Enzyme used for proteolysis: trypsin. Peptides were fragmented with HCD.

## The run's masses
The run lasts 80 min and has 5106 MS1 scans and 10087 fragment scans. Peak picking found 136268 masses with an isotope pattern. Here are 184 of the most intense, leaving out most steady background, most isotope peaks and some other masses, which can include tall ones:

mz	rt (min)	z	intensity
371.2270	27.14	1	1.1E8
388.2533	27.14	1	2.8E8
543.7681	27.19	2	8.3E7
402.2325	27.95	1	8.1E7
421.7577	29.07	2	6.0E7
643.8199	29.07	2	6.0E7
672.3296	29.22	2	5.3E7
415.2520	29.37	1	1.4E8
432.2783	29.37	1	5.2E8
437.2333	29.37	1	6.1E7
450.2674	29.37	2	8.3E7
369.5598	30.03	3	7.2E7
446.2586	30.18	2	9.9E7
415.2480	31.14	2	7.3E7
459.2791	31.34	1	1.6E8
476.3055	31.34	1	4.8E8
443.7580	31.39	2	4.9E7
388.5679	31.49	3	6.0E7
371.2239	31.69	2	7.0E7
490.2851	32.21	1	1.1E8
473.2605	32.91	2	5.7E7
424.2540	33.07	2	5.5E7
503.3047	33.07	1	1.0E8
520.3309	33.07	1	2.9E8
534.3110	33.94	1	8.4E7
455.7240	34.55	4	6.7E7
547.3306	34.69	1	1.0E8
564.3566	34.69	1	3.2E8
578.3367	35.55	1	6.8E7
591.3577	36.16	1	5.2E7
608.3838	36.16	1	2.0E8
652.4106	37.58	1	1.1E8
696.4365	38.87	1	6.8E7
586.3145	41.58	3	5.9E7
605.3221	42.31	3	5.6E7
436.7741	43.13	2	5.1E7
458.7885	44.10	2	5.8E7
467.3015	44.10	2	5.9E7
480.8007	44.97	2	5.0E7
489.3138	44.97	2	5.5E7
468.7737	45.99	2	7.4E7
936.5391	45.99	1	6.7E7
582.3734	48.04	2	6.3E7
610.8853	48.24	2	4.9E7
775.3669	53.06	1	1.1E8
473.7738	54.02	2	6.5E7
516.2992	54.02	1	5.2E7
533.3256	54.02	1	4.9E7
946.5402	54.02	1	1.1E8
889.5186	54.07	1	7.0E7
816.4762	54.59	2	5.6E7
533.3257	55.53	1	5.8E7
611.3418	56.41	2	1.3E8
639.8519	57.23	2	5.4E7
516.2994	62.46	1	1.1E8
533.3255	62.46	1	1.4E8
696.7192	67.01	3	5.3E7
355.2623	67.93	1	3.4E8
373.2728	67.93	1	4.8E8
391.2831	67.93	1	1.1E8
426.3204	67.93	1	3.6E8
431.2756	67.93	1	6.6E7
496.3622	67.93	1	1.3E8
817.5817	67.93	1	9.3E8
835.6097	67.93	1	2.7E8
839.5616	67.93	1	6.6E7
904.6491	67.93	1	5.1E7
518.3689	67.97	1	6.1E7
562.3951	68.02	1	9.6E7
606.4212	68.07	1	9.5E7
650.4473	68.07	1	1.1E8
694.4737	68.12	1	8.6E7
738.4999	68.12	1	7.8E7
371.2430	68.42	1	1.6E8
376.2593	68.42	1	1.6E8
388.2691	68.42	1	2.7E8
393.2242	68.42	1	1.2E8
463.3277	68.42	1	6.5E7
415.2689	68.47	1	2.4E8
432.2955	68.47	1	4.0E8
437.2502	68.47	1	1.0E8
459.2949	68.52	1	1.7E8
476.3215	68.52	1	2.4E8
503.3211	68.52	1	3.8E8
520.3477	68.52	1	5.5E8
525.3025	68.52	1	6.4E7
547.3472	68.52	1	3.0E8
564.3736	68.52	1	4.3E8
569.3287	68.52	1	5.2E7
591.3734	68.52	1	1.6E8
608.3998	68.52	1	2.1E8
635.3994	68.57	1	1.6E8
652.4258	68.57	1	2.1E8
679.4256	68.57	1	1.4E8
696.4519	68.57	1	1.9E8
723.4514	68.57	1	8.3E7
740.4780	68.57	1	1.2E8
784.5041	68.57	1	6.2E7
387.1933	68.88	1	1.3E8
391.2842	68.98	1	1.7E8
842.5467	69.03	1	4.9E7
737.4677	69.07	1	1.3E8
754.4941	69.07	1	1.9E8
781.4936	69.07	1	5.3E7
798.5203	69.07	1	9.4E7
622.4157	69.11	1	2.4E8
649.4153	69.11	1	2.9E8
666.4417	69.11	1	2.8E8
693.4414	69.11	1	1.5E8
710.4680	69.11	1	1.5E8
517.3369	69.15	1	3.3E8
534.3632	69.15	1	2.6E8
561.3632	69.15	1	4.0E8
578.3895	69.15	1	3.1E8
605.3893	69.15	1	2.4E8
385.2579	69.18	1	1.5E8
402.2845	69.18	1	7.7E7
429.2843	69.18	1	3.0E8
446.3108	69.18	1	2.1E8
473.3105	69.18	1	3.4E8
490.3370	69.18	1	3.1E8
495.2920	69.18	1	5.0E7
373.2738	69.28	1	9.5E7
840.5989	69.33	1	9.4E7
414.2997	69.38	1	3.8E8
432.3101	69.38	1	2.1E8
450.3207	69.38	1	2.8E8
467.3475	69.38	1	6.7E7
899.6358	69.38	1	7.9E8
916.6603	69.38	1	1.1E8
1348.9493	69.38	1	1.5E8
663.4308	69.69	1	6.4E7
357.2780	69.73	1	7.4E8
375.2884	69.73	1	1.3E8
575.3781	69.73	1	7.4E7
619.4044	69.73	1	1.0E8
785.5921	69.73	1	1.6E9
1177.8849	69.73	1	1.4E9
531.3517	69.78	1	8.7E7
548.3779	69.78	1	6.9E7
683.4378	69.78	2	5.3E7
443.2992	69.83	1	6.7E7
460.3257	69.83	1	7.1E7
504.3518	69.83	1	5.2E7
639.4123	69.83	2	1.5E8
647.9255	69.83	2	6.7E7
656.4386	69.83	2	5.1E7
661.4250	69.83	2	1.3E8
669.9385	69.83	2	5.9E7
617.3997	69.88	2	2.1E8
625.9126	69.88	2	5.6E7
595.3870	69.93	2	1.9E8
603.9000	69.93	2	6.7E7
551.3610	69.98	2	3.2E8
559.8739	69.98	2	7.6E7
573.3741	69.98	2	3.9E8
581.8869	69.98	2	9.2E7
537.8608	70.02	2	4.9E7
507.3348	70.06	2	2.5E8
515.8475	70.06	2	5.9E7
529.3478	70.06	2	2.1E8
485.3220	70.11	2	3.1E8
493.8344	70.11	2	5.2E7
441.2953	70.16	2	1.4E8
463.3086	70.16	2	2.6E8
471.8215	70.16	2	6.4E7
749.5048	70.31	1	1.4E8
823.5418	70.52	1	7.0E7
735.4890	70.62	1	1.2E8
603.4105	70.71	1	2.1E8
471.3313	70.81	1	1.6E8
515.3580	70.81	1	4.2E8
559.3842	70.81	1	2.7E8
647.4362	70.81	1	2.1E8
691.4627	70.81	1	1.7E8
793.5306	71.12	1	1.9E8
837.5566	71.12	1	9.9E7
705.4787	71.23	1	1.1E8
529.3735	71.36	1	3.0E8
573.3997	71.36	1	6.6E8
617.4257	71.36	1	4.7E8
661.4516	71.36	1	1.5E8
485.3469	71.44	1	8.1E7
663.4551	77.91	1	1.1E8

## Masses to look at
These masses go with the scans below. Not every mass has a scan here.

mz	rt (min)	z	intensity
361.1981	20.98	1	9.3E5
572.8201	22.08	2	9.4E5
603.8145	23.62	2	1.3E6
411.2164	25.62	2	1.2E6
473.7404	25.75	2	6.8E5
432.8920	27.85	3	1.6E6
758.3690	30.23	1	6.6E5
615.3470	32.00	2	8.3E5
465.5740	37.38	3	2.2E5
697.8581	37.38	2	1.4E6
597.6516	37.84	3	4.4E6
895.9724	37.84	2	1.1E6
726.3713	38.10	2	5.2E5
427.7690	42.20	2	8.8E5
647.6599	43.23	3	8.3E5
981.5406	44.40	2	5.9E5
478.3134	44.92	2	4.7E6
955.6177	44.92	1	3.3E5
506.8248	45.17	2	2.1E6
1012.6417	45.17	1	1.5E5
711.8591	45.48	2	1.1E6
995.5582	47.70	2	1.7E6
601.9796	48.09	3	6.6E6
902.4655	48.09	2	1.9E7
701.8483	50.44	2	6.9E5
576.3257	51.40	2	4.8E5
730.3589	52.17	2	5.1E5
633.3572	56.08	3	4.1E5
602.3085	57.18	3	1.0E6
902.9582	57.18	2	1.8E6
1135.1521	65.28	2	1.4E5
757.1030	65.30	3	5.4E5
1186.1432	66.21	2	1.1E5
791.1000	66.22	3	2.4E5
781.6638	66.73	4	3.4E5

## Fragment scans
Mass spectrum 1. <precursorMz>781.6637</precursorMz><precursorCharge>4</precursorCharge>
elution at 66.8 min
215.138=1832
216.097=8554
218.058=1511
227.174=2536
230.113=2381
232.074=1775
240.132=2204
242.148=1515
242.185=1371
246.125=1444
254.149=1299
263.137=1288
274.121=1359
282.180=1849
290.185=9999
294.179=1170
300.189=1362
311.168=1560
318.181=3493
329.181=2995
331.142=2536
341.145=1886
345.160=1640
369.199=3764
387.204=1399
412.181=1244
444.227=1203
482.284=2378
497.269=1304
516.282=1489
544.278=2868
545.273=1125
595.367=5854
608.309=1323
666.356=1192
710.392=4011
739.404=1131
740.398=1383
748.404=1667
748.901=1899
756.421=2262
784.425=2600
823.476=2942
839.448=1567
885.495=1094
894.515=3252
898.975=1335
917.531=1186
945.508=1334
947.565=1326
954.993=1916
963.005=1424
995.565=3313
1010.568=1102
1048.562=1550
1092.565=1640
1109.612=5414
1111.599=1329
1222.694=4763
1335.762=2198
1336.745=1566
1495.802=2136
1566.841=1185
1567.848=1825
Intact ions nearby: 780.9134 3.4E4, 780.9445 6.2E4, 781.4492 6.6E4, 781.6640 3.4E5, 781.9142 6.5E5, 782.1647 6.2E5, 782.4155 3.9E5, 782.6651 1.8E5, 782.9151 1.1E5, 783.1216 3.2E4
Sequence: SQLQSVLLC[Carbamidomethyl]GIETQAC[Carbamidomethyl]ILNTALDLLH[Carbamidomethyl]R
Conf.: likely
Next best: none in contention
Fragment ions: 216.097 = b2+; 595.367 = y4+; 1109.612 = y9+; 1222.694 = y10+; 710.392 = y5+; 369.199 = y2+; 995.565 = y8+; 894.515 = y7+; 329.181 = b3+; 823.476 = y6+; 544.278 = b5+; 227.174 = LL internal; 331.142 = LC[Carbamidomethyl]G internal; 230.113 = TQ internal; 482.284 = y3+; 756.421 = b7+; 1335.762 = y11+; 1495.802 = y12+; 748.901 = y12++ 13C; 282.180 = SVL-H2O internal; 1567.848 = y13+ 13C; 232.074 = AC[Carbamidomethyl] internal; 748.404 = y12++; 345.160 = AC[Carbamidomethyl]I internal; 1092.565 = y9-NH3+; 839.448 = y14-NH3++; 311.168 = b3-H2O+; 242.148 = QL internal; 218.058 = C[Carbamidomethyl]G internal; 246.125 = LC[Carbamidomethyl]-CO internal; 963.005 = y16++; 387.204 = LLC[Carbamidomethyl] internal; 300.189 = SVL internal; 274.121 = LC[Carbamidomethyl] internal; 444.227 = LLC[Carbamidomethyl]G internal; 1566.841 = y13+; 739.404 = b7-NH3+

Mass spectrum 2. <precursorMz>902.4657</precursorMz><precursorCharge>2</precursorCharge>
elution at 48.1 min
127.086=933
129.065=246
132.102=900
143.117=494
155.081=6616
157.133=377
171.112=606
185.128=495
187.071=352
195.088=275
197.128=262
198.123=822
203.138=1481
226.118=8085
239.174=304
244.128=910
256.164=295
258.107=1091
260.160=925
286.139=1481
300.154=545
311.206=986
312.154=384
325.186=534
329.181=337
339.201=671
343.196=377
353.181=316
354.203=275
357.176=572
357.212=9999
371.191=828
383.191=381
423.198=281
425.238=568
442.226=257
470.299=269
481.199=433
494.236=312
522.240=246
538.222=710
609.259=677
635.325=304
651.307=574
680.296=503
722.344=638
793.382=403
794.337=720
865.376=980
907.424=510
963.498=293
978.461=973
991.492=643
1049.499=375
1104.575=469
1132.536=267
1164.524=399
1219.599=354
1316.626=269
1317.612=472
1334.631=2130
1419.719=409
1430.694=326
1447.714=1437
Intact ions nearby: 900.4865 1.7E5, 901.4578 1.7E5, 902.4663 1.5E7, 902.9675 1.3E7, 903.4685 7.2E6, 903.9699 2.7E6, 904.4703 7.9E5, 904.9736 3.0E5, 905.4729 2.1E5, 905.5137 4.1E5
Sequence: VADALANAAGHLDDLPGAL
Conf.: near certain
Next best: none in contention
Fragment ions: 357.212 = y4+; 226.118 = PGA internal; 1334.631 = b14+; 203.138 = y2+; 286.139 = b3+; 1447.714 = b15+; 258.107 = ADA internal; 260.160 = y3+; 132.102 = y1+; 371.191 = ADAL internal; 339.201 = y4-H2O+; 991.492 = b11+; 171.112 = b2+; 357.176 = b4+; 300.154 = DAL internal; 185.128 = y2-H2O+; 143.117 = a2+; 1317.612 = b14-NH3+; 1104.575 = b12+; 481.199 = HLDD internal; 1419.719 = a15+; 383.191 = DLPG internal; 1219.599 = b13+; 329.181 = a4+; 1430.694 = b15-NH3+; 256.164 = ALA internal; 963.498 = a11+; 423.198 = GHLD internal; 1316.626 = b14-H2O+; 470.299 = y5+

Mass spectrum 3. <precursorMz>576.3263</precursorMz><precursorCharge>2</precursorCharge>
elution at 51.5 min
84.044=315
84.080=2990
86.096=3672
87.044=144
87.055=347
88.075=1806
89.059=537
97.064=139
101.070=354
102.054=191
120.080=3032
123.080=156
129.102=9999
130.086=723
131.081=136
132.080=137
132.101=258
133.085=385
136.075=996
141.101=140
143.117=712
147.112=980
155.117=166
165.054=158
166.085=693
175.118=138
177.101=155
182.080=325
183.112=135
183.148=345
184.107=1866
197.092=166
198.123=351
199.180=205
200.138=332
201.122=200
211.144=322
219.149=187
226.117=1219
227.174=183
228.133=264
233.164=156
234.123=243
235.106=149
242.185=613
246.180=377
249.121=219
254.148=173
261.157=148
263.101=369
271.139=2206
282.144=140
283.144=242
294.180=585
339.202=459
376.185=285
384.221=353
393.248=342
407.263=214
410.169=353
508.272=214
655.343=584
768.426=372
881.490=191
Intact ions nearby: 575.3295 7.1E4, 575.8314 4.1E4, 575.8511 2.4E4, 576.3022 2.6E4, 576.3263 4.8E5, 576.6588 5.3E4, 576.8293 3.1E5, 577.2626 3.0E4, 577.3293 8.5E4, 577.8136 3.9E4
Sequence: [Carbamidomethyl]-VNILFDFVK
Conf.: likely
Next best: none in contention
Fragment ions: 129.102 = a1+; 86.096 = imm. L/I; 120.080 = imm. F; 84.080 = imm. K-NH3; 271.139 = b2+; 147.112 = y1+; 130.086 = y1-NH3+; 655.343 = y5+; 246.180 = y2+; 768.426 = y6+; 263.101 = FD internal; 384.221 = b3+; 410.169 = FDF internal; 87.055 = imm. N; 393.248 = y3+; 200.138 = NI-CO internal; 376.185 = LFD internal; 228.133 = NI internal; 508.272 = y4+; 199.180 = IL-CO internal; 227.174 = IL internal; 233.164 = LF-CO internal; 235.106 = FD-CO internal; 261.157 = LF internal

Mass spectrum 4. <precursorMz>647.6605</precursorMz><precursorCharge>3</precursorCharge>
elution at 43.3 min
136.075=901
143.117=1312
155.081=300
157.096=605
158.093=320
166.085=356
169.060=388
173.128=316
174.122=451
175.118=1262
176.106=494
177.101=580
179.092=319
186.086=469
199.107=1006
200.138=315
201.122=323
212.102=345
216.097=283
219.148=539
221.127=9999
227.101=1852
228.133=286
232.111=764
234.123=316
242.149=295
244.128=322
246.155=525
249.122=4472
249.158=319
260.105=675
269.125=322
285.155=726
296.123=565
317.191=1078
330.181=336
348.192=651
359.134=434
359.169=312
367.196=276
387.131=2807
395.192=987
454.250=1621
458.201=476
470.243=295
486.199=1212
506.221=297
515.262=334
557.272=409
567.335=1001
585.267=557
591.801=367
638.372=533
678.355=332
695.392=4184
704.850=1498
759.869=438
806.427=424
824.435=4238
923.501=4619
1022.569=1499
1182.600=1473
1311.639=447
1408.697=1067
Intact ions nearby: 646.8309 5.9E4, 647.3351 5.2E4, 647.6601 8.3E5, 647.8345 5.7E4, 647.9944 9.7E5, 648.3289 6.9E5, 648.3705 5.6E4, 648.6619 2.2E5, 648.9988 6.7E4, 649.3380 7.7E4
Sequence: TFVGQPEC[Carbamidomethyl]VVEGALHAAR
Conf.: near certain
Next best: none in contention
Fragment ions: 221.127 = a2+; 923.501 = y9+; 249.122 = b2+; 824.435 = y8+; 695.392 = y7+; 387.131 = PEC[Carbamidomethyl] internal; 227.101 = PE internal; 454.250 = y4+; 1022.569 = y10+; 704.850 = y13++; 1182.600 = y11+; 175.118 = y1+; 486.199 = PEC[Carbamidomethyl]V internal; 317.191 = y3+; 1408.697 = y13+; 199.107 = PE-CO internal; 567.335 = y5+; 232.111 = C[Carbamidomethyl]V-CO internal; 285.155 = VGQ internal; 260.105 = C[Carbamidomethyl]V internal; 348.192 = b3+; 157.096 = VG internal; 585.267 = PEC[Carbamidomethyl]VV internal; 638.372 = y6+; 246.155 = y2+; 186.086 = GQ internal; 1311.639 = y12+; 759.869 = y14-H2O++; 806.427 = y8-H2O+; 591.801 = y11++; 330.181 = b3-H2O+; 515.262 = b5-H2O+; 158.093 = y1-NH3+; 242.149 = GAL internal

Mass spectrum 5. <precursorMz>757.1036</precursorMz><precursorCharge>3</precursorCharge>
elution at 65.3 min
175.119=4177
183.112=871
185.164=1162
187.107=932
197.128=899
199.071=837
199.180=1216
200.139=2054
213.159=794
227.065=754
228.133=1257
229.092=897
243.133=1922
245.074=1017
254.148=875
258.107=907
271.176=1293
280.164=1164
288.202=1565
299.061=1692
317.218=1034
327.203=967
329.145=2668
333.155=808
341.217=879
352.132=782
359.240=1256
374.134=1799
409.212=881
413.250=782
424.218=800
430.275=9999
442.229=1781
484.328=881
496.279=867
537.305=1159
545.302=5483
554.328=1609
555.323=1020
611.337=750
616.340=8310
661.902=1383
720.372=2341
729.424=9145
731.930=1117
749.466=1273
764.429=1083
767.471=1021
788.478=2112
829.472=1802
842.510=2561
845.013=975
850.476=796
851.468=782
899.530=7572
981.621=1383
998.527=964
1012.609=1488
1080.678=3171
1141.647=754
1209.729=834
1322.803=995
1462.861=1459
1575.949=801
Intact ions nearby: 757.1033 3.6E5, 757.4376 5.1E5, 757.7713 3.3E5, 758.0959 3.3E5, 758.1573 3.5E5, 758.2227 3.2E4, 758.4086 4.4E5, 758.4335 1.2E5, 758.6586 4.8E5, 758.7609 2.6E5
Sequence: IVNNLGGLSFLELGIIADAAIR
Conf.: near certain
Next best: none in contention
Fragment ions: 430.275 = y4+; 729.424 = y7+; 616.340 = y6+; 899.530 = y9+; 545.302 = y5+; 175.119 = y1+; 329.145 = ADAA internal; 842.510 = y8+; 200.139 = NL-CO internal; 243.133 = LE internal; 554.328 = b5+; 288.202 = y2+; 1012.609 = y10+; 271.176 = y2-NH3+; 228.133 = NL internal; 359.240 = y3+; 185.164 = a2+; 537.305 = b5-NH3+; 764.429 = b8-NH3+; 327.203 = b3+; 998.527 = b10-NH3+; 258.107 = ADA internal; 229.092 = NN internal; 341.217 = LGGL internal; 424.218 = b4-NH3+; 850.476 = b9-H2O+; 213.159 = b2+; 851.468 = b9-NH3+; 413.250 = y4-NH3+; 1141.647 = y11+

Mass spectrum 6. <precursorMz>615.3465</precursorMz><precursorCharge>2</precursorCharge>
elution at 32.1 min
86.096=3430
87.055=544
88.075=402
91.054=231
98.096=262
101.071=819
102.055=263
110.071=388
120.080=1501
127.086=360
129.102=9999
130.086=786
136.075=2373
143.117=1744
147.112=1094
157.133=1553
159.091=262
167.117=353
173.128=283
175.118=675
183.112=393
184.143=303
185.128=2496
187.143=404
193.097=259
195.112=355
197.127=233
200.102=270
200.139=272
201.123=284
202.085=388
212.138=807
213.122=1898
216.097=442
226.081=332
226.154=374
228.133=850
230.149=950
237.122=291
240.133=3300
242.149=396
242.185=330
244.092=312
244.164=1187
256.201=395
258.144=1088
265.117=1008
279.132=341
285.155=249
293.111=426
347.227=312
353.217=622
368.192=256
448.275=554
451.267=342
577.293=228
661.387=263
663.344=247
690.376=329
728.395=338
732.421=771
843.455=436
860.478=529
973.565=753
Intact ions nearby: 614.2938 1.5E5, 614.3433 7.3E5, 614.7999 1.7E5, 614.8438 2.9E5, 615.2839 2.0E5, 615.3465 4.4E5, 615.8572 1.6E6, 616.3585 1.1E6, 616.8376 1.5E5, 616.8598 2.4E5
Sequence: AGVQAILNTTNK
Conf.: toss-up
Next best: none in contention
Fragment ions: 129.102 = y1-H2O+; 86.096 = imm. L/I; 147.112 = y1+; 228.133 = b3+; 101.071 = a2+; 130.086 = y1-NH3+; 87.055 = imm. N; 690.376 = y6+; 200.139 = a3+; 577.293 = y5+

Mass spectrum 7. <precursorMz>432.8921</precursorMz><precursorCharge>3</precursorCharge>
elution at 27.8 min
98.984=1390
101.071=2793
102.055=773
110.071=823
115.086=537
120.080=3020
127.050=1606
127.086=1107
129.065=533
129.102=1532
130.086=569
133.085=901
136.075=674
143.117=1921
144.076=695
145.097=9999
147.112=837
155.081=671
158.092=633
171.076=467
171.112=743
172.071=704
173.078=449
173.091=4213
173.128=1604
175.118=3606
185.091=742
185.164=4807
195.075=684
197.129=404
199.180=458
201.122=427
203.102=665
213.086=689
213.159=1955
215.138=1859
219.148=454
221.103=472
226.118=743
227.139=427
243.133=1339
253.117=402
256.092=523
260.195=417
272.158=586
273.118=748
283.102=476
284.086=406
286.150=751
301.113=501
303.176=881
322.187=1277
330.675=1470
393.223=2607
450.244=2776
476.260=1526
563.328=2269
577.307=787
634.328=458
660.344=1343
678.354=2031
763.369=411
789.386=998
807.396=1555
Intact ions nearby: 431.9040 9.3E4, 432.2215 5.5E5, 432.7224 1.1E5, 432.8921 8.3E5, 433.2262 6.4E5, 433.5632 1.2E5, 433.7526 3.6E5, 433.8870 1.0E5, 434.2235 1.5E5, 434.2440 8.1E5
Sequence: [Carbamidomethyl]-VKYETELAMR
Conf.: long shot
Next best: none in contention
Fragment ions: 175.118 = y1+; 678.354 = b5+; 807.396 = b6+; 129.102 = a1+; 330.675 = b5-H2O++; 660.344 = b5-H2O+; 789.386 = b6-H2O+; 577.307 = b4+; 102.055 = imm. E; 136.075 = imm. Y; 158.092 = y1-NH3+

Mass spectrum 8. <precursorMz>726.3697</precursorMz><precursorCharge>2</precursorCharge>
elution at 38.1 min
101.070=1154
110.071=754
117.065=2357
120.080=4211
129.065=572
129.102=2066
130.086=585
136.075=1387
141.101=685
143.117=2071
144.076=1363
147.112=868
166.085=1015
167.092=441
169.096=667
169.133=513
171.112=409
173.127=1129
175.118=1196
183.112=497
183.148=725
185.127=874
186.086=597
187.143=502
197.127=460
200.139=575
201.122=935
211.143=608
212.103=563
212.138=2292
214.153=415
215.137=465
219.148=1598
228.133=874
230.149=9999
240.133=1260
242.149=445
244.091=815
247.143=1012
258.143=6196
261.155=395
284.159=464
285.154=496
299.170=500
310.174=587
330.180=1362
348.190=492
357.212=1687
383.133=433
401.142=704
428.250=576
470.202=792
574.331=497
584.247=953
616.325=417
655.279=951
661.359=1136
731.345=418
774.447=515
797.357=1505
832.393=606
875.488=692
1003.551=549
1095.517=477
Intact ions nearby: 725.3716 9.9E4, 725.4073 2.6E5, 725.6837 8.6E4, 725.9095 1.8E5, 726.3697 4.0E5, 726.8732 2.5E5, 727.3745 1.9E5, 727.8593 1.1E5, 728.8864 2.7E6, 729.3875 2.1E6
Sequence: [Carbamidomethyl]-SLVANLAAANC[Carbamidomethyl]YK
Conf.: likely
Next best: none in contention
Fragment ions: 230.149 = a2+; 258.143 = b2+; 117.065 = a1+; 143.117 = VA-CO internal; 129.102 = y1-H2O+; 357.212 = b3+; 797.357 = y7+; 136.075 = imm. Y; 240.133 = b2-H2O+; 584.247 = y4+; 655.279 = y5+; 185.127 = LA internal; 228.133 = NL internal; 147.112 = y1+; 470.202 = y3+; 186.086 = AN internal; 310.174 = y2+; 130.086 = y1-NH3+; 428.250 = b4+; 200.139 = NL-CO internal; 299.170 = ANL internal; 285.154 = VAN internal; 1095.517 = y10+; 171.112 = VA internal

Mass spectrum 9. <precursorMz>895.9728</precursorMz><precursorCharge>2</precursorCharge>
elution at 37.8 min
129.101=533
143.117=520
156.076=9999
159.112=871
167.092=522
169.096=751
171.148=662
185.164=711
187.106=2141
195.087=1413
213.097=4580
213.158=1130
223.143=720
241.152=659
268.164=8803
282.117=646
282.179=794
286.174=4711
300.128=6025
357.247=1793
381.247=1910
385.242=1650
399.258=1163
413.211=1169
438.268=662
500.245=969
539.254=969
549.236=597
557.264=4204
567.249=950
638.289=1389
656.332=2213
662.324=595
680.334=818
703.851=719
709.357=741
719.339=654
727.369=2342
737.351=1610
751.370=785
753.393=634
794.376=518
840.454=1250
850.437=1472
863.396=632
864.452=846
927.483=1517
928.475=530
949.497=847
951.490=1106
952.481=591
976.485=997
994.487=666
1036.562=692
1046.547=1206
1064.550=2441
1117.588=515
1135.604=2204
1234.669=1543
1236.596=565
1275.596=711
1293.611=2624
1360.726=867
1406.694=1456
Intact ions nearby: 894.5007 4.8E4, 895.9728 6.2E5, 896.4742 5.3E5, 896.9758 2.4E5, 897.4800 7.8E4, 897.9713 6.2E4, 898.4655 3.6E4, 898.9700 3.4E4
Sequence: VSVVLGGDHSLAVGSISGH
Conf.: near certain
Next best: none in contention
Fragment ions: 156.076 = y1+; 268.164 = b3-H2O+; 300.128 = y3+; 286.174 = b3+; 213.097 = y2+; 557.264 = y6+; 1293.611 = y14+; 1064.550 = y11+; 727.369 = y8+; 656.332 = y7+; 1135.604 = b12+; 187.106 = b2+; 357.247 = a4+; 385.242 = b4+; 1234.669 = b13+; 927.483 = y10+; 1406.694 = y15+; 195.087 = y2-H2O+; 840.454 = y9+; 413.211 = y4+; 399.258 = SVVL internal; 213.158 = VL internal; 951.490 = b10+; 539.254 = y6-H2O+; 500.245 = y5+; 159.112 = a2+; 864.452 = b9+; 169.096 = b2-H2O+; 709.357 = y8-H2O+; 703.851 = y15++; 185.164 = VL-CO internal; 1275.596 = y14-H2O+; 282.117 = y3-H2O+; 1236.596 = y13+; 1117.588 = b12-H2O+

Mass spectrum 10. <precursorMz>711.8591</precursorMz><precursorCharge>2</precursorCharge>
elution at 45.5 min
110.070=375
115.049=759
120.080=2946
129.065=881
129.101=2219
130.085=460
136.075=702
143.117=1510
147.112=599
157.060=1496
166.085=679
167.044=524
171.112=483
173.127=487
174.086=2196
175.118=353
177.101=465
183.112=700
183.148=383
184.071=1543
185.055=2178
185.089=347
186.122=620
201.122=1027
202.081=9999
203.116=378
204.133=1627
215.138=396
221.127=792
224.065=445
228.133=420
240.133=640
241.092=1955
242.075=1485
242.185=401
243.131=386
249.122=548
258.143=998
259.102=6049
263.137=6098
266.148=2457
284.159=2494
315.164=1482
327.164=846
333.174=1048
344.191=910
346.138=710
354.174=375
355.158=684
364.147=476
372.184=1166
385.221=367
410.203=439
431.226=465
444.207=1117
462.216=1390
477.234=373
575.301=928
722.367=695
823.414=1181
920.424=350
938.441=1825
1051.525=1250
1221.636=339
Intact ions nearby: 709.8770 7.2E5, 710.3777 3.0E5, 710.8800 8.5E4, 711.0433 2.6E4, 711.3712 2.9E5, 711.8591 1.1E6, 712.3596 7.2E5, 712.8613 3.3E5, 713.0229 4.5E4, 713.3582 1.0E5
Sequence: NSGLLDTFIEEGK
Conf.: near certain
Next best: none in contention
Fragment ions: 202.081 = b2+; 259.102 = b3+; 120.080 = imm. F; 129.101 = y1-H2O+; 174.086 = a2+; 185.055 = b2-NH3+; 241.092 = b3-H2O+; 938.441 = y8+; 204.133 = y2+; 184.071 = b2-H2O+; 143.117 = GL-CO internal; 242.075 = b3-NH3+; 315.164 = y3-H2O+; 462.216 = y4+; 1051.525 = y9+; 823.414 = y7+; 372.184 = b4+; 444.207 = y4-H2O+; 333.174 = y3+; 258.143 = SGL internal; 575.301 = y5+; 344.191 = a4+; 221.127 = TF-CO internal; 346.138 = DTF-H2O internal; 722.367 = y6+; 355.158 = b4-NH3+; 240.133 = SGL-H2O internal; 186.122 = y2-H2O+; 147.112 = y1+; 249.122 = TF internal; 171.112 = GL internal; 364.147 = DTF internal; 130.085 = y1-NH3+; 215.138 = IE-CO internal; 243.131 = IE internal; 354.174 = b4-H2O+; 477.234 = LDTF internal; 920.424 = y8-H2O+; 1221.636 = y11+

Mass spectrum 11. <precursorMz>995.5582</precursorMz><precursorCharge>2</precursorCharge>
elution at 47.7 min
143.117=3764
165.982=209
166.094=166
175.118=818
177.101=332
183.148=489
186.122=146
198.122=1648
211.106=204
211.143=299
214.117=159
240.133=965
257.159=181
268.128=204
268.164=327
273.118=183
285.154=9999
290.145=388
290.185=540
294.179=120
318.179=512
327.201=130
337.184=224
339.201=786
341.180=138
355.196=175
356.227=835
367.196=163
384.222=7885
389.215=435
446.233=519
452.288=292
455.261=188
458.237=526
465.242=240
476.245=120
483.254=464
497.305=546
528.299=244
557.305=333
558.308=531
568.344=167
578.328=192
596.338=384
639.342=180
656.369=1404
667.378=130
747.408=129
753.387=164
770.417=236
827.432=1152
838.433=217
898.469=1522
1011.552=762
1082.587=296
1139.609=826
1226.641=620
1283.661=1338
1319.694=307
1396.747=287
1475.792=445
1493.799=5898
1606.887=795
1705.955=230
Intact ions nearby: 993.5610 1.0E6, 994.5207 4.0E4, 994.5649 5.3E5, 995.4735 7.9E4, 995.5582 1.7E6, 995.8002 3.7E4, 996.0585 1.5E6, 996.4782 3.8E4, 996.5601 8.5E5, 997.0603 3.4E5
Sequence: [Carbamidomethyl]-INVLPLGSGAIAGNPLGVDR
Conf.: likely
Next best: none in contention
Fragment ions: 285.154 = b2+; 384.222 = b3+; 1493.799 = y16+; 143.117 = a1+; 898.469 = y9+; 656.369 = y6+; 1283.661 = y14+; 827.432 = y8+; 356.227 = a3+; 1139.609 = y12+; 175.118 = y1+; 1606.887 = y17+; 1011.552 = y10+; 1226.641 = y13+; 497.305 = b4+; 446.233 = y4+; 183.148 = LP-CO internal; 483.254 = PLGSGA internal; 1475.792 = y16-H2O+; 389.215 = y3+; 290.145 = y2+; 268.164 = PLG internal; 211.143 = LP internal; 1082.587 = y11+; 1396.747 = y15+; 770.417 = y7+; 1705.955 = y18+; 268.128 = b2-NH3+; 273.118 = y2-NH3+; 257.159 = a2+; 639.342 = y6-NH3+; 355.196 = PLGS internal; 753.387 = y7-NH3+; 367.196 = b3-NH3+; 214.117 = NV internal; 186.122 = NV-CO internal; 327.201 = NVL internal; 747.408 = y16++

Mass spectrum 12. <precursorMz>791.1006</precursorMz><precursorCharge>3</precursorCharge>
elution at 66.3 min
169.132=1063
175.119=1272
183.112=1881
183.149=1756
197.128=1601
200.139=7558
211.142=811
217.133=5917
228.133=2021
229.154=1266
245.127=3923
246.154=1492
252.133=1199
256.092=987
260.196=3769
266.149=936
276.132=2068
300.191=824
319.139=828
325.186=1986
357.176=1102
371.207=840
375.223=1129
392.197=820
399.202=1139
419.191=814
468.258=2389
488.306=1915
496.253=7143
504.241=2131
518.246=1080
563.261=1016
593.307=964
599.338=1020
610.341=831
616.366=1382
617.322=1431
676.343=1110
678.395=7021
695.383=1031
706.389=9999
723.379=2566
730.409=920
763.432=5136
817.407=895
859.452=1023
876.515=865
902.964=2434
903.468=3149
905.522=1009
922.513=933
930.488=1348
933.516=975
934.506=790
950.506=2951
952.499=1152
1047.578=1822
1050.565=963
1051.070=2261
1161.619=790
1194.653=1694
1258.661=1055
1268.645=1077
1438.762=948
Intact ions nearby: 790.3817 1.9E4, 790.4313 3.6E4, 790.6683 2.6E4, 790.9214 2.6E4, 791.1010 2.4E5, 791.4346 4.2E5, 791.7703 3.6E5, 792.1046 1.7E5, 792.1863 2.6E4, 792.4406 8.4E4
Sequence: NLPPGPFPIPFFGNIFQLDLK
Conf.: near certain
Next best: none in contention
Fragment ions: 200.139 = a2+; 496.253 = PPGPF internal; 763.432 = y6+; 260.196 = y2+; 723.379 = b7+; 504.241 = FQLD internal; 228.133 = b2+; 325.186 = b3+; 488.306 = y4+; 1047.578 = y9+; 1194.653 = y10+; 616.366 = y5+; 252.133 = PPG internal; 399.202 = PGPF internal; 375.223 = y3+; 676.343 = PFFGNI internal; 357.176 = QLD internal; 695.383 = a7+; 599.338 = y5-NH3+; 563.261 = PFFGN internal; 905.522 = a9+; 933.516 = b9+; 593.307 = PPGPFP internal; 1438.762 = y12+; 876.515 = y7+; 319.139 = FGN internal; 392.197 = PFF internal

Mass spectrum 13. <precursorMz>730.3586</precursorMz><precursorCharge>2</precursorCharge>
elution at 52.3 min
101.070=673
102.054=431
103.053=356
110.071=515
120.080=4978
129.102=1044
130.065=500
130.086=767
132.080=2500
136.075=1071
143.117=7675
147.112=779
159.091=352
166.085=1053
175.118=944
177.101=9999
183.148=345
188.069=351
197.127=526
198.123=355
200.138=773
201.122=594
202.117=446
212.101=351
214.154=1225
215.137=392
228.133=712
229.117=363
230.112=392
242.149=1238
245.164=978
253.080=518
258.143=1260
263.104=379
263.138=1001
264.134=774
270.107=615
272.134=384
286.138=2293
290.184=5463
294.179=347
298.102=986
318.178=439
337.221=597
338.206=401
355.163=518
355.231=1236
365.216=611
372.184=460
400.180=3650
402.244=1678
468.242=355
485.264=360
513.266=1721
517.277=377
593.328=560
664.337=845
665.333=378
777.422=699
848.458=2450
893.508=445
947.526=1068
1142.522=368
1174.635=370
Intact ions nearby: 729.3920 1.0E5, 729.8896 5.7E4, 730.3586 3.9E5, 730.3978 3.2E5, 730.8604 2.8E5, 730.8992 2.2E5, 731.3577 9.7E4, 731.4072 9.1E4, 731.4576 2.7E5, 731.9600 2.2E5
Sequence: [Carbamidomethyl]-FLDTAFDLDAFK
Conf.: toss-up
Next best: none in contention
Fragment ions: 177.101 = a1+; 290.184 = a2+; 120.080 = imm. F; 129.102 = y1-H2O+; 147.112 = y1+; 130.086 = y1-NH3+; 365.216 = y3+; 593.328 = y5+; 318.178 = b2+; 1142.522 = y10+; 294.179 = y2+

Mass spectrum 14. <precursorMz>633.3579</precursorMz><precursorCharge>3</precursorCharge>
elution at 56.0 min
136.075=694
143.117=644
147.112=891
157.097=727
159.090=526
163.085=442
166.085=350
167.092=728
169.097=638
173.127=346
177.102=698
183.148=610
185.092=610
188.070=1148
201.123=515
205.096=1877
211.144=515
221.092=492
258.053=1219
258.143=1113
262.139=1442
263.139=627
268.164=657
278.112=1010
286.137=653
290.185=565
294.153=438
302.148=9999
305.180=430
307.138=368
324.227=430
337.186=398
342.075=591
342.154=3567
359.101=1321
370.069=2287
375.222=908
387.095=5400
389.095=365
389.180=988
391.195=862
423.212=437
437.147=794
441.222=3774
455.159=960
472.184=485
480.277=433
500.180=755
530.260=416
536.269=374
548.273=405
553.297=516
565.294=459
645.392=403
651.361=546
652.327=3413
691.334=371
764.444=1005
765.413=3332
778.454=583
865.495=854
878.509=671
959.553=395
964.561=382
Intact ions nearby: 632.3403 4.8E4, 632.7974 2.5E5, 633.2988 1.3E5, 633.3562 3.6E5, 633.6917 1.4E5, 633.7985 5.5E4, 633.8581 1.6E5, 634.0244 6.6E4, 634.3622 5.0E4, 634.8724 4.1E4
Sequence: [Carbamidomethyl]-VEPAVSSIVNSIQVLASK
Conf.: long shot
Next best: none in contention
Fragment ions: 258.143 = a2+; 147.112 = y1+; 157.097 = b1+; 286.137 = b2+; 553.297 = b5+; 201.123 = y4-NH3++; 480.277 = y9++; 305.180 = y3+; 645.392 = y6+; 959.553 = y9+

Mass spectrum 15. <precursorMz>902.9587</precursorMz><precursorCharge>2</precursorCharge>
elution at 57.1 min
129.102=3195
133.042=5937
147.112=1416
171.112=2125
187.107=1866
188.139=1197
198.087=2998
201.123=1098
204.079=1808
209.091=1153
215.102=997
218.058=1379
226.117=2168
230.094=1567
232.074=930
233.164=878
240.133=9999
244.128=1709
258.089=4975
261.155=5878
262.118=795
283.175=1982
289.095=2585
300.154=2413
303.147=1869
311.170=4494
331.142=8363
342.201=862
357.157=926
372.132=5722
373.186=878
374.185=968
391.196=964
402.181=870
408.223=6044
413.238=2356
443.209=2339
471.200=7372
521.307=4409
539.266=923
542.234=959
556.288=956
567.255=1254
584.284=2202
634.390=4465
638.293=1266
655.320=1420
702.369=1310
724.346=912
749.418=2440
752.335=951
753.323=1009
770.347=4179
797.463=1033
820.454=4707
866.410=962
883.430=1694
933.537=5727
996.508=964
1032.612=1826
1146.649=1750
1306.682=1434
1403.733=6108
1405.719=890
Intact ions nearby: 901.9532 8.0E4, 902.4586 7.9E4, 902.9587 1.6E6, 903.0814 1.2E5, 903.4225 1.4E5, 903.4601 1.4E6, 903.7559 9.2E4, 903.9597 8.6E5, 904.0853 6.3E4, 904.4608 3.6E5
Sequence: IGC[Carbamidomethyl]APC[Carbamidomethyl]NVIADILFNK
Conf.: near certain
Next best: none in contention
Fragment ions: 331.142 = b3+; 471.200 = PC[Carbamidomethyl]NV internal; 1403.733 = y12+; 408.223 = y3+; 133.042 = imm. C(cam); 261.155 = y2+; 933.537 = y8+; 372.132 = PC[Carbamidomethyl]N internal; 820.454 = y7+; 634.390 = y5+; 521.307 = y4+; 129.102 = y1-H2O+; 289.095 = GC[Carbamidomethyl]A internal; 749.418 = y6+; 300.154 = IAD internal; 413.238 = IADI internal; 584.284 = PC[Carbamidomethyl]NVI internal; 171.112 = b2+; 303.147 = a3+; 1032.612 = y9+; 1146.649 = y10+; 244.128 = y2-NH3+; 1306.682 = y11+; 655.320 = PC[Carbamidomethyl]NVIA internal; 147.112 = y1+; 702.369 = y12++; 374.185 = a4+; 391.196 = y3-NH3+; 402.181 = b4+; 342.201 = DIL internal

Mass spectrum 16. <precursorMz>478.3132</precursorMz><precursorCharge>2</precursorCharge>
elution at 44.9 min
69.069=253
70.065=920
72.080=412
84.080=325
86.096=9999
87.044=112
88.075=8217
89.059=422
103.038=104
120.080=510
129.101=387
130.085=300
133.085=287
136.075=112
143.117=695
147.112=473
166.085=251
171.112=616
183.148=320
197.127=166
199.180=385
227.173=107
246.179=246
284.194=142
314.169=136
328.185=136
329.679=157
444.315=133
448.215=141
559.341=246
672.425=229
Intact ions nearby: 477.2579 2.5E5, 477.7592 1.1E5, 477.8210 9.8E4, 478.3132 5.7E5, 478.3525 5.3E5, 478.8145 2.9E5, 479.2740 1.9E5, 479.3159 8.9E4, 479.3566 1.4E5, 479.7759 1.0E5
Sequence: LGILDVVVK
Conf.: near certain
Next best: none in contention
Fragment ions: 86.096 = imm. L/I; 143.117 = a2+; 171.112 = b2+; 147.112 = y1+; 72.080 = imm. V; 129.101 = y1-H2O+; 199.180 = IL-CO internal; 84.080 = imm. K-NH3; 130.085 = y1-NH3+; 246.179 = y2+; 559.341 = y5+; 672.425 = y6+; 284.194 = b3+; 314.169 = DVV internal; 328.185 = LDV internal; 444.315 = y4+; 227.173 = IL internal

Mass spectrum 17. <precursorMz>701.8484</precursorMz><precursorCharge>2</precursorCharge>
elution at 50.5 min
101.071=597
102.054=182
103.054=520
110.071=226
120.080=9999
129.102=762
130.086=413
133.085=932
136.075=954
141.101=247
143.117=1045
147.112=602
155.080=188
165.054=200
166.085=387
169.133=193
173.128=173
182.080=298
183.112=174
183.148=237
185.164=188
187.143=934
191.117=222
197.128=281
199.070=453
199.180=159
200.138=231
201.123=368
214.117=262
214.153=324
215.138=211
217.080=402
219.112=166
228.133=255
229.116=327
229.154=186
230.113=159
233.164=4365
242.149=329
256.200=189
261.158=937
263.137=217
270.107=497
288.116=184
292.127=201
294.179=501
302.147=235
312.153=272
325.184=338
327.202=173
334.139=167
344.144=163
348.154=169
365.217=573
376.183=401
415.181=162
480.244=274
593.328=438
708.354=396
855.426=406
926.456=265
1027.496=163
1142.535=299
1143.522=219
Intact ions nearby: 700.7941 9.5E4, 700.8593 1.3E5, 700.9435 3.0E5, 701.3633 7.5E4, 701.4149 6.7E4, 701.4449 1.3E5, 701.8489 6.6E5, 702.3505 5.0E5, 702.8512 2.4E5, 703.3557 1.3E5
Sequence: FLDTAFDLDAFK
Conf.: near certain
Next best: none in contention
Fragment ions: 120.080 = imm. F; 233.164 = a2+; 261.158 = b2+; 129.102 = y1-H2O+; 147.112 = y1+; 365.217 = y3+; 294.179 = y2+; 270.107 = DTA-H2O internal; 199.070 = DT-H2O internal; 593.328 = y5+; 130.086 = y1-NH3+; 855.426 = y7+; 217.080 = DT internal; 376.183 = b3+; 708.354 = y6+; 201.123 = LD-CO internal; 229.116 = LD internal; 1142.535 = y10+; 480.244 = y4+; 926.456 = y8+; 191.117 = AF-CO internal; 288.116 = DTA internal; 334.139 = AFD internal; 219.112 = AF internal; 1027.496 = y9+; 344.144 = DLD internal; 415.181 = DLDA internal

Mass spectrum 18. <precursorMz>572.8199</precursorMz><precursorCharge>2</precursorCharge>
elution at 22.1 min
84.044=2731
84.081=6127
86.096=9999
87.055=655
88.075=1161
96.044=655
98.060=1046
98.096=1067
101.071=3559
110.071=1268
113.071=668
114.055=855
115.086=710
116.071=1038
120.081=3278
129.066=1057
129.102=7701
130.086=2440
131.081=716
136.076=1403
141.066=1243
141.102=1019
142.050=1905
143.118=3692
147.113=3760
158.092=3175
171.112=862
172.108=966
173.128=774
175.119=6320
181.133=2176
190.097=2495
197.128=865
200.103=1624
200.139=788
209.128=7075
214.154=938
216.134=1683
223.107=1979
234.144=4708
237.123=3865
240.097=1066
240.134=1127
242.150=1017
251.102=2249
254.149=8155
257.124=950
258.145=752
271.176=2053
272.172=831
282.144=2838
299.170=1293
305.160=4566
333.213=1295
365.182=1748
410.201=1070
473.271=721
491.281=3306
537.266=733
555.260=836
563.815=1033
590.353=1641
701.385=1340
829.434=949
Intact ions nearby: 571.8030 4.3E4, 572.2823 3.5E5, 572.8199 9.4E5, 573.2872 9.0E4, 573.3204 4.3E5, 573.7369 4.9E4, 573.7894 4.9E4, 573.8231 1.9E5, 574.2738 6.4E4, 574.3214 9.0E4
Sequence: [Carbamidomethyl]-QLQQVGTVSK
Conf.: toss-up
Next best: none in contention
Fragment ions: 86.096 = imm. L/I; 129.102 = y1-H2O+; 84.081 = imm. K-NH3; 234.144 = y2+; 147.113 = y1+; 101.071 = imm. Q; 491.281 = y5+; 158.092 = a1+; 282.144 = b2-NH3+; 84.044 = imm. Q-NH3; 130.086 = y1-NH3+; 271.176 = a2+; 216.134 = y2-H2O+; 590.353 = y6+; 701.385 = y7-NH3+; 333.213 = y3+; 299.170 = b2+; 240.134 = VGT-H2O internal; 410.201 = b3-NH3+; 563.815 = precursor-H2O++; 829.434 = y8-NH3+; 258.145 = VGT internal; 473.271 = y5-H2O+

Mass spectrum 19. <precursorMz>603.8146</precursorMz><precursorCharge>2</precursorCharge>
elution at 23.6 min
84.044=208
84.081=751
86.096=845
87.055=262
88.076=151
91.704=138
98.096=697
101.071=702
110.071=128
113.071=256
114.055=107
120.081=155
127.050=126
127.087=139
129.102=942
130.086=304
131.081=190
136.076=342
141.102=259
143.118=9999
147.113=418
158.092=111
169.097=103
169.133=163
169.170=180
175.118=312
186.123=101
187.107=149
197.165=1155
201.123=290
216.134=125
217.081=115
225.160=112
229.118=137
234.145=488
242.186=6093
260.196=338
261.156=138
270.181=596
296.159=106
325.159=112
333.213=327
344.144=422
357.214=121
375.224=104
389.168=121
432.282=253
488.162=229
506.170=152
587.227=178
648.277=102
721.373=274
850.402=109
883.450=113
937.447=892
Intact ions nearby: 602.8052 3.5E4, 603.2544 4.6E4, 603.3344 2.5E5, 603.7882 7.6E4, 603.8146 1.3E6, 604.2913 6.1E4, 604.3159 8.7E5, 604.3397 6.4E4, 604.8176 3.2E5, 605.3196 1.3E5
Sequence: [Carbamidomethyl]-LVSESSDVVSK
Conf.: likely
Next best: none in contention
Fragment ions: 143.118 = a1+; 242.186 = a2+; 129.102 = y1-H2O+; 937.447 = y9+; 86.096 = imm. L/I; 84.081 = imm. K-NH3; 270.181 = b2+; 234.145 = y2+; 147.113 = y1+; 333.213 = y3+; 130.086 = y1-NH3+; 721.373 = y7+; 432.282 = y4+; 84.044 = imm. E-H2O; 187.107 = VS internal; 216.134 = y2-H2O+; 357.214 = b3+; 389.168 = SSDV internal; 217.081 = SE internal; 169.097 = VS-H2O internal

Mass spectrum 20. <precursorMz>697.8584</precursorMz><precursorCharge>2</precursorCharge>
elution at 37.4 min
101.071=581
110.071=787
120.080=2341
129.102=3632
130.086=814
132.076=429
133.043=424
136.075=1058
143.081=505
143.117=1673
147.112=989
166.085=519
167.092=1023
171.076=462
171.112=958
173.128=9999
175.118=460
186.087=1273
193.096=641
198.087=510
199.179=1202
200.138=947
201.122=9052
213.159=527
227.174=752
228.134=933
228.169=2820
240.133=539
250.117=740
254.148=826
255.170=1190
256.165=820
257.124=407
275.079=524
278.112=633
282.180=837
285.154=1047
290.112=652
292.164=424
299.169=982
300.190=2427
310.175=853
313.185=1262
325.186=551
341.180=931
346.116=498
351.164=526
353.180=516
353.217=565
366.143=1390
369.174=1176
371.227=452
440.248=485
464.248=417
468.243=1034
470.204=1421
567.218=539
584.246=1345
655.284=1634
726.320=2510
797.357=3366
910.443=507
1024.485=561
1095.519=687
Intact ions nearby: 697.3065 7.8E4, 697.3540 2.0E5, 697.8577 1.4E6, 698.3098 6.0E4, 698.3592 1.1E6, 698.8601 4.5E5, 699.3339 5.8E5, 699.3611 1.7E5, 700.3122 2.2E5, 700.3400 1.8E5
Sequence: SLVANLAAANC[Carbamidomethyl]YK
Conf.: near certain
Next best: none in contention
Fragment ions: 173.128 = a2+; 201.122 = b2+; 129.102 = y1-H2O+; 797.357 = y7+; 726.320 = y6+; 300.190 = b3+; 143.117 = VA-CO internal; 655.284 = y5+; 470.204 = y3+; 584.246 = y4+; 186.087 = AN internal; 136.075 = imm. Y; 285.154 = VAN internal; 468.243 = b5-NH3+; 147.112 = y1+; 299.169 = ANL internal; 171.112 = VA internal; 200.138 = NL-CO internal; 228.134 = NL internal; 310.175 = y2+; 282.180 = b3-H2O+; 256.165 = LAA internal; 130.086 = y1-NH3+; 1095.519 = y10+; 353.217 = b4-H2O+; 1024.485 = y9+; 567.218 = y4-NH3+; 213.159 = LV internal; 275.079 = NC[Carbamidomethyl] internal; 910.443 = y8+; 143.081 = AA internal; 346.116 = ANC[Carbamidomethyl] internal; 371.227 = b4+; 133.043 = imm. C(cam); 292.164 = y2-H2O+; 257.124 = AAN internal

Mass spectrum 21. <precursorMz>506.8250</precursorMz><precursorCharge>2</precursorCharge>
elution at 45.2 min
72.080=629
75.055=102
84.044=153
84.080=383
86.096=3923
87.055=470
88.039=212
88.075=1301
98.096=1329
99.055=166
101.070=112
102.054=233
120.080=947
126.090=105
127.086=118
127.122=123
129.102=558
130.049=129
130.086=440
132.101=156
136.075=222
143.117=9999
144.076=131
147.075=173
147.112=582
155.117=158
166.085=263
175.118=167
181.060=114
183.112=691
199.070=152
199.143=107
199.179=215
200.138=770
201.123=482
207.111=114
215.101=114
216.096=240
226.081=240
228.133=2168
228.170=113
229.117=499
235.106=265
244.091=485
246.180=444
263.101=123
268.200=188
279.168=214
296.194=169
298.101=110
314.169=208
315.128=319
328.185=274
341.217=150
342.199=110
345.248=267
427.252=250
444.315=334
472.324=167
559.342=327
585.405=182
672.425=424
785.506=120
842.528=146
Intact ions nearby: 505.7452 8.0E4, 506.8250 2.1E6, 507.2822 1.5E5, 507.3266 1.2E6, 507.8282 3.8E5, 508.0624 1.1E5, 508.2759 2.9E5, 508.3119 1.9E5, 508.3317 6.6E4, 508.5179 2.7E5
Against scan 16, this peptide measures about 57.02 Da heavier. Recurring here: scan 16's y1+, y2+, y4+, y5+ and y6+. Shifted by that mass: that scan's b2+ to 228.133, b3+ to 341.217.
Sequence: [Carbamidomethyl]-LGILDVVVK
Conf.: very likely
Next best: none in contention
Fragment ions: 143.117 = a1+; 86.096 = imm. L/I; 228.133 = b2+; 200.138 = a2+; 72.080 = imm. V; 147.112 = y1+; 129.102 = y1-H2O+; 229.117 = LD internal; 201.123 = LD-CO internal; 246.180 = y2+; 130.086 = y1-NH3+; 672.425 = y6+; 84.080 = imm. K-NH3; 444.315 = y4+; 559.342 = y5+; 328.185 = LDV internal; 345.248 = y3+; 427.252 = LDVV internal; 88.039 = imm. D; 314.169 = DVV internal; 341.217 = b3+; 842.528 = y8+; 785.506 = y7+; 215.101 = DV internal; 228.170 = y2-H2O+; 342.199 = ILD internal; 199.143 = VV internal

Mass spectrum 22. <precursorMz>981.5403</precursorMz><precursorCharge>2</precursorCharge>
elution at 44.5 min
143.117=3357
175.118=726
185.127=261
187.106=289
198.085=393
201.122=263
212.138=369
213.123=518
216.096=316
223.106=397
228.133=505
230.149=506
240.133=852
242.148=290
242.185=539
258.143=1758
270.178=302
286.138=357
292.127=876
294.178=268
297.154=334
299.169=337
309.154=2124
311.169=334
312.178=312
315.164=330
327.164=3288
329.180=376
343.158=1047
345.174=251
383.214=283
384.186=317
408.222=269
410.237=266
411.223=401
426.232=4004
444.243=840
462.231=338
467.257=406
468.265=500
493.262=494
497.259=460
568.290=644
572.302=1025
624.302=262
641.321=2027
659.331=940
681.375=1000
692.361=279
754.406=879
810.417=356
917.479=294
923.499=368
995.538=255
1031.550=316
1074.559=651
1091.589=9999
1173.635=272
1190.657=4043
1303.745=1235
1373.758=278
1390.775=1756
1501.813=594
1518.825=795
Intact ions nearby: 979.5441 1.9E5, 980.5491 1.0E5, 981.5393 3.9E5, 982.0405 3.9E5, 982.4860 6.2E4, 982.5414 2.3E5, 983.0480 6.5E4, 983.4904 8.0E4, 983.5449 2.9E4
Sequence: [Carbamidomethyl]-ISSVQSIVPALEIANAHR
Conf.: likely
Next best: none in contention
Fragment ions: 1091.589 = y10+; 1190.657 = y11+; 426.232 = b4-H2O+; 143.117 = a1+; 327.164 = b3-H2O+; 641.321 = b6-H2O+; 258.143 = b2+; 1390.775 = y13+; 1303.745 = y12+; 572.302 = b5+; 681.375 = y6+; 659.331 = b6+; 754.406 = b7-H2O+; 240.133 = b2-H2O+; 444.243 = b4+; 1518.825 = y14+; 175.118 = y1+; 1074.559 = y10-NH3+; 568.290 = y5+; 1501.813 = y14-NH3+; 230.149 = a2+; 228.133 = VQ internal; 497.259 = y4+; 411.223 = PALE internal; 198.085 = QS-H2O internal; 329.180 = QSI internal; 923.499 = y8+; 810.417 = y7+; 299.169 = IAN internal; 297.154 = SVQ-H2O internal; 311.169 = QSI-H2O internal; 315.164 = SVQ internal; 216.096 = QS internal; 312.178 = y2+; 187.106 = SV internal; 383.214 = y3+; 1373.758 = y13-NH3+; 1173.635 = y11-NH3+; 201.122 = SI internal; 185.127 = AL internal; 345.174 = b3+

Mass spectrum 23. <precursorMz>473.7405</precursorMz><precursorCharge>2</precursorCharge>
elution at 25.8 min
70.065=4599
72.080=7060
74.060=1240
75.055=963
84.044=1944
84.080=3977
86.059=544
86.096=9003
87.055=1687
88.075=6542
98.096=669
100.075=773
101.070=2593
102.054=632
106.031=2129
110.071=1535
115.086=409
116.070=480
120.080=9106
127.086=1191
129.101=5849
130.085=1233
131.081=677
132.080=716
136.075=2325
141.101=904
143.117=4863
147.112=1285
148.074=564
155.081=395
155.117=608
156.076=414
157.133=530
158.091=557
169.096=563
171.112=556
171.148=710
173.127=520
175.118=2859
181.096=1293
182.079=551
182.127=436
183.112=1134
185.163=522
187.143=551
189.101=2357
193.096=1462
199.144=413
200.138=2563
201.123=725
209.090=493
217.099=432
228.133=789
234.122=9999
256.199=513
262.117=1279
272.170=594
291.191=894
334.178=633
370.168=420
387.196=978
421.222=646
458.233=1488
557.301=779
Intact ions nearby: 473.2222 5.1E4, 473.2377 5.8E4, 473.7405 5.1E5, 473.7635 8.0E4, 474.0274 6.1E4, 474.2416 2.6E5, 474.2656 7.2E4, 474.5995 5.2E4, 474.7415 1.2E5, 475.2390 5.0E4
Sequence: [Carbamidomethyl]-GFQVAPDR
Conf.: likely
Next best: none in contention
Fragment ions: 234.122 = a2+; 120.080 = imm. F; 72.080 = imm. V; 70.065 = imm. P; 175.118 = y1+; 101.070 = imm. Q; 84.044 = imm. Q-NH3; 87.055 = a1+; 458.233 = y4+; 262.117 = b2+; 387.196 = y3+; 557.301 = y5+; 334.178 = y6-H2O++; 158.091 = y1-NH3+; 370.168 = y3-NH3+

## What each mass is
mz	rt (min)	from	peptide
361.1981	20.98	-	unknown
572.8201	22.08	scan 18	[Carbamidomethyl]-QLQQVGTVSK (uncertain)
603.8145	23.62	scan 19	[Carbamidomethyl]-LVSESSDVVSK (uncertain)
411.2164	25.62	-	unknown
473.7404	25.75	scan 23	[Carbamidomethyl]-GFQVAPDR (uncertain)
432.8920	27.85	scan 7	[Carbamidomethyl]-VKYETELAMR (only a guess)
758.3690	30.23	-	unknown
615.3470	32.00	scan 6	AGVQAILNTTNK (uncertain)
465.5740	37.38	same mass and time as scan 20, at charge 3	SLVANLAAANC[Carbamidomethyl]YK
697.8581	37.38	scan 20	SLVANLAAANC[Carbamidomethyl]YK
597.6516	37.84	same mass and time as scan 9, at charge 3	VSVVLGGDHSLAVGSISGH
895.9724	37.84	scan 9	VSVVLGGDHSLAVGSISGH
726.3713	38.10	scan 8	[Carbamidomethyl]-SLVANLAAANC[Carbamidomethyl]YK (uncertain)
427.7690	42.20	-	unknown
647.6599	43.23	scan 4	TFVGQPEC[Carbamidomethyl]VVEGALHAAR
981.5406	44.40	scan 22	[Carbamidomethyl]-ISSVQSIVPALEIANAHR (uncertain)
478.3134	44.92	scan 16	LGILDVVVK
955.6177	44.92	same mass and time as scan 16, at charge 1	LGILDVVVK
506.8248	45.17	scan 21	[Carbamidomethyl]-LGILDVVVK
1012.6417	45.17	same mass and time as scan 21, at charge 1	[Carbamidomethyl]-LGILDVVVK
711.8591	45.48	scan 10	NSGLLDTFIEEGK
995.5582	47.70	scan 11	[Carbamidomethyl]-INVLPLGSGAIAGNPLGVDR (uncertain)
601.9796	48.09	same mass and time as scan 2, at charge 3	VADALANAAGHLDDLPGAL
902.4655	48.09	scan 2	VADALANAAGHLDDLPGAL
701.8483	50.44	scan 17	FLDTAFDLDAFK
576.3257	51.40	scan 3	[Carbamidomethyl]-VNILFDFVK (uncertain)
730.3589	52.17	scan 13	[Carbamidomethyl]-FLDTAFDLDAFK (only a guess)
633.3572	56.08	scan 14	[Carbamidomethyl]-VEPAVSSIVNSIQVLASK (only a guess)
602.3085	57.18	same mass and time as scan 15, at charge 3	IGC[Carbamidomethyl]APC[Carbamidomethyl]NVIADILFNK
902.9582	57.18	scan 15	IGC[Carbamidomethyl]APC[Carbamidomethyl]NVIADILFNK
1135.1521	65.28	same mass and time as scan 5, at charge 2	IVNNLGGLSFLELGIIADAAIR
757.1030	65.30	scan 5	IVNNLGGLSFLELGIIADAAIR
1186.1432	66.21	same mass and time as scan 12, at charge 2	NLPPGPFPIPFFGNIFQLDLK
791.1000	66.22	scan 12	NLPPGPFPIPFFGNIFQLDLK
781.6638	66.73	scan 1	SQLQSVLLC[Carbamidomethyl]GIETQAC[Carbamidomethyl]ILNTALDLLH[Carbamidomethyl]R (uncertain)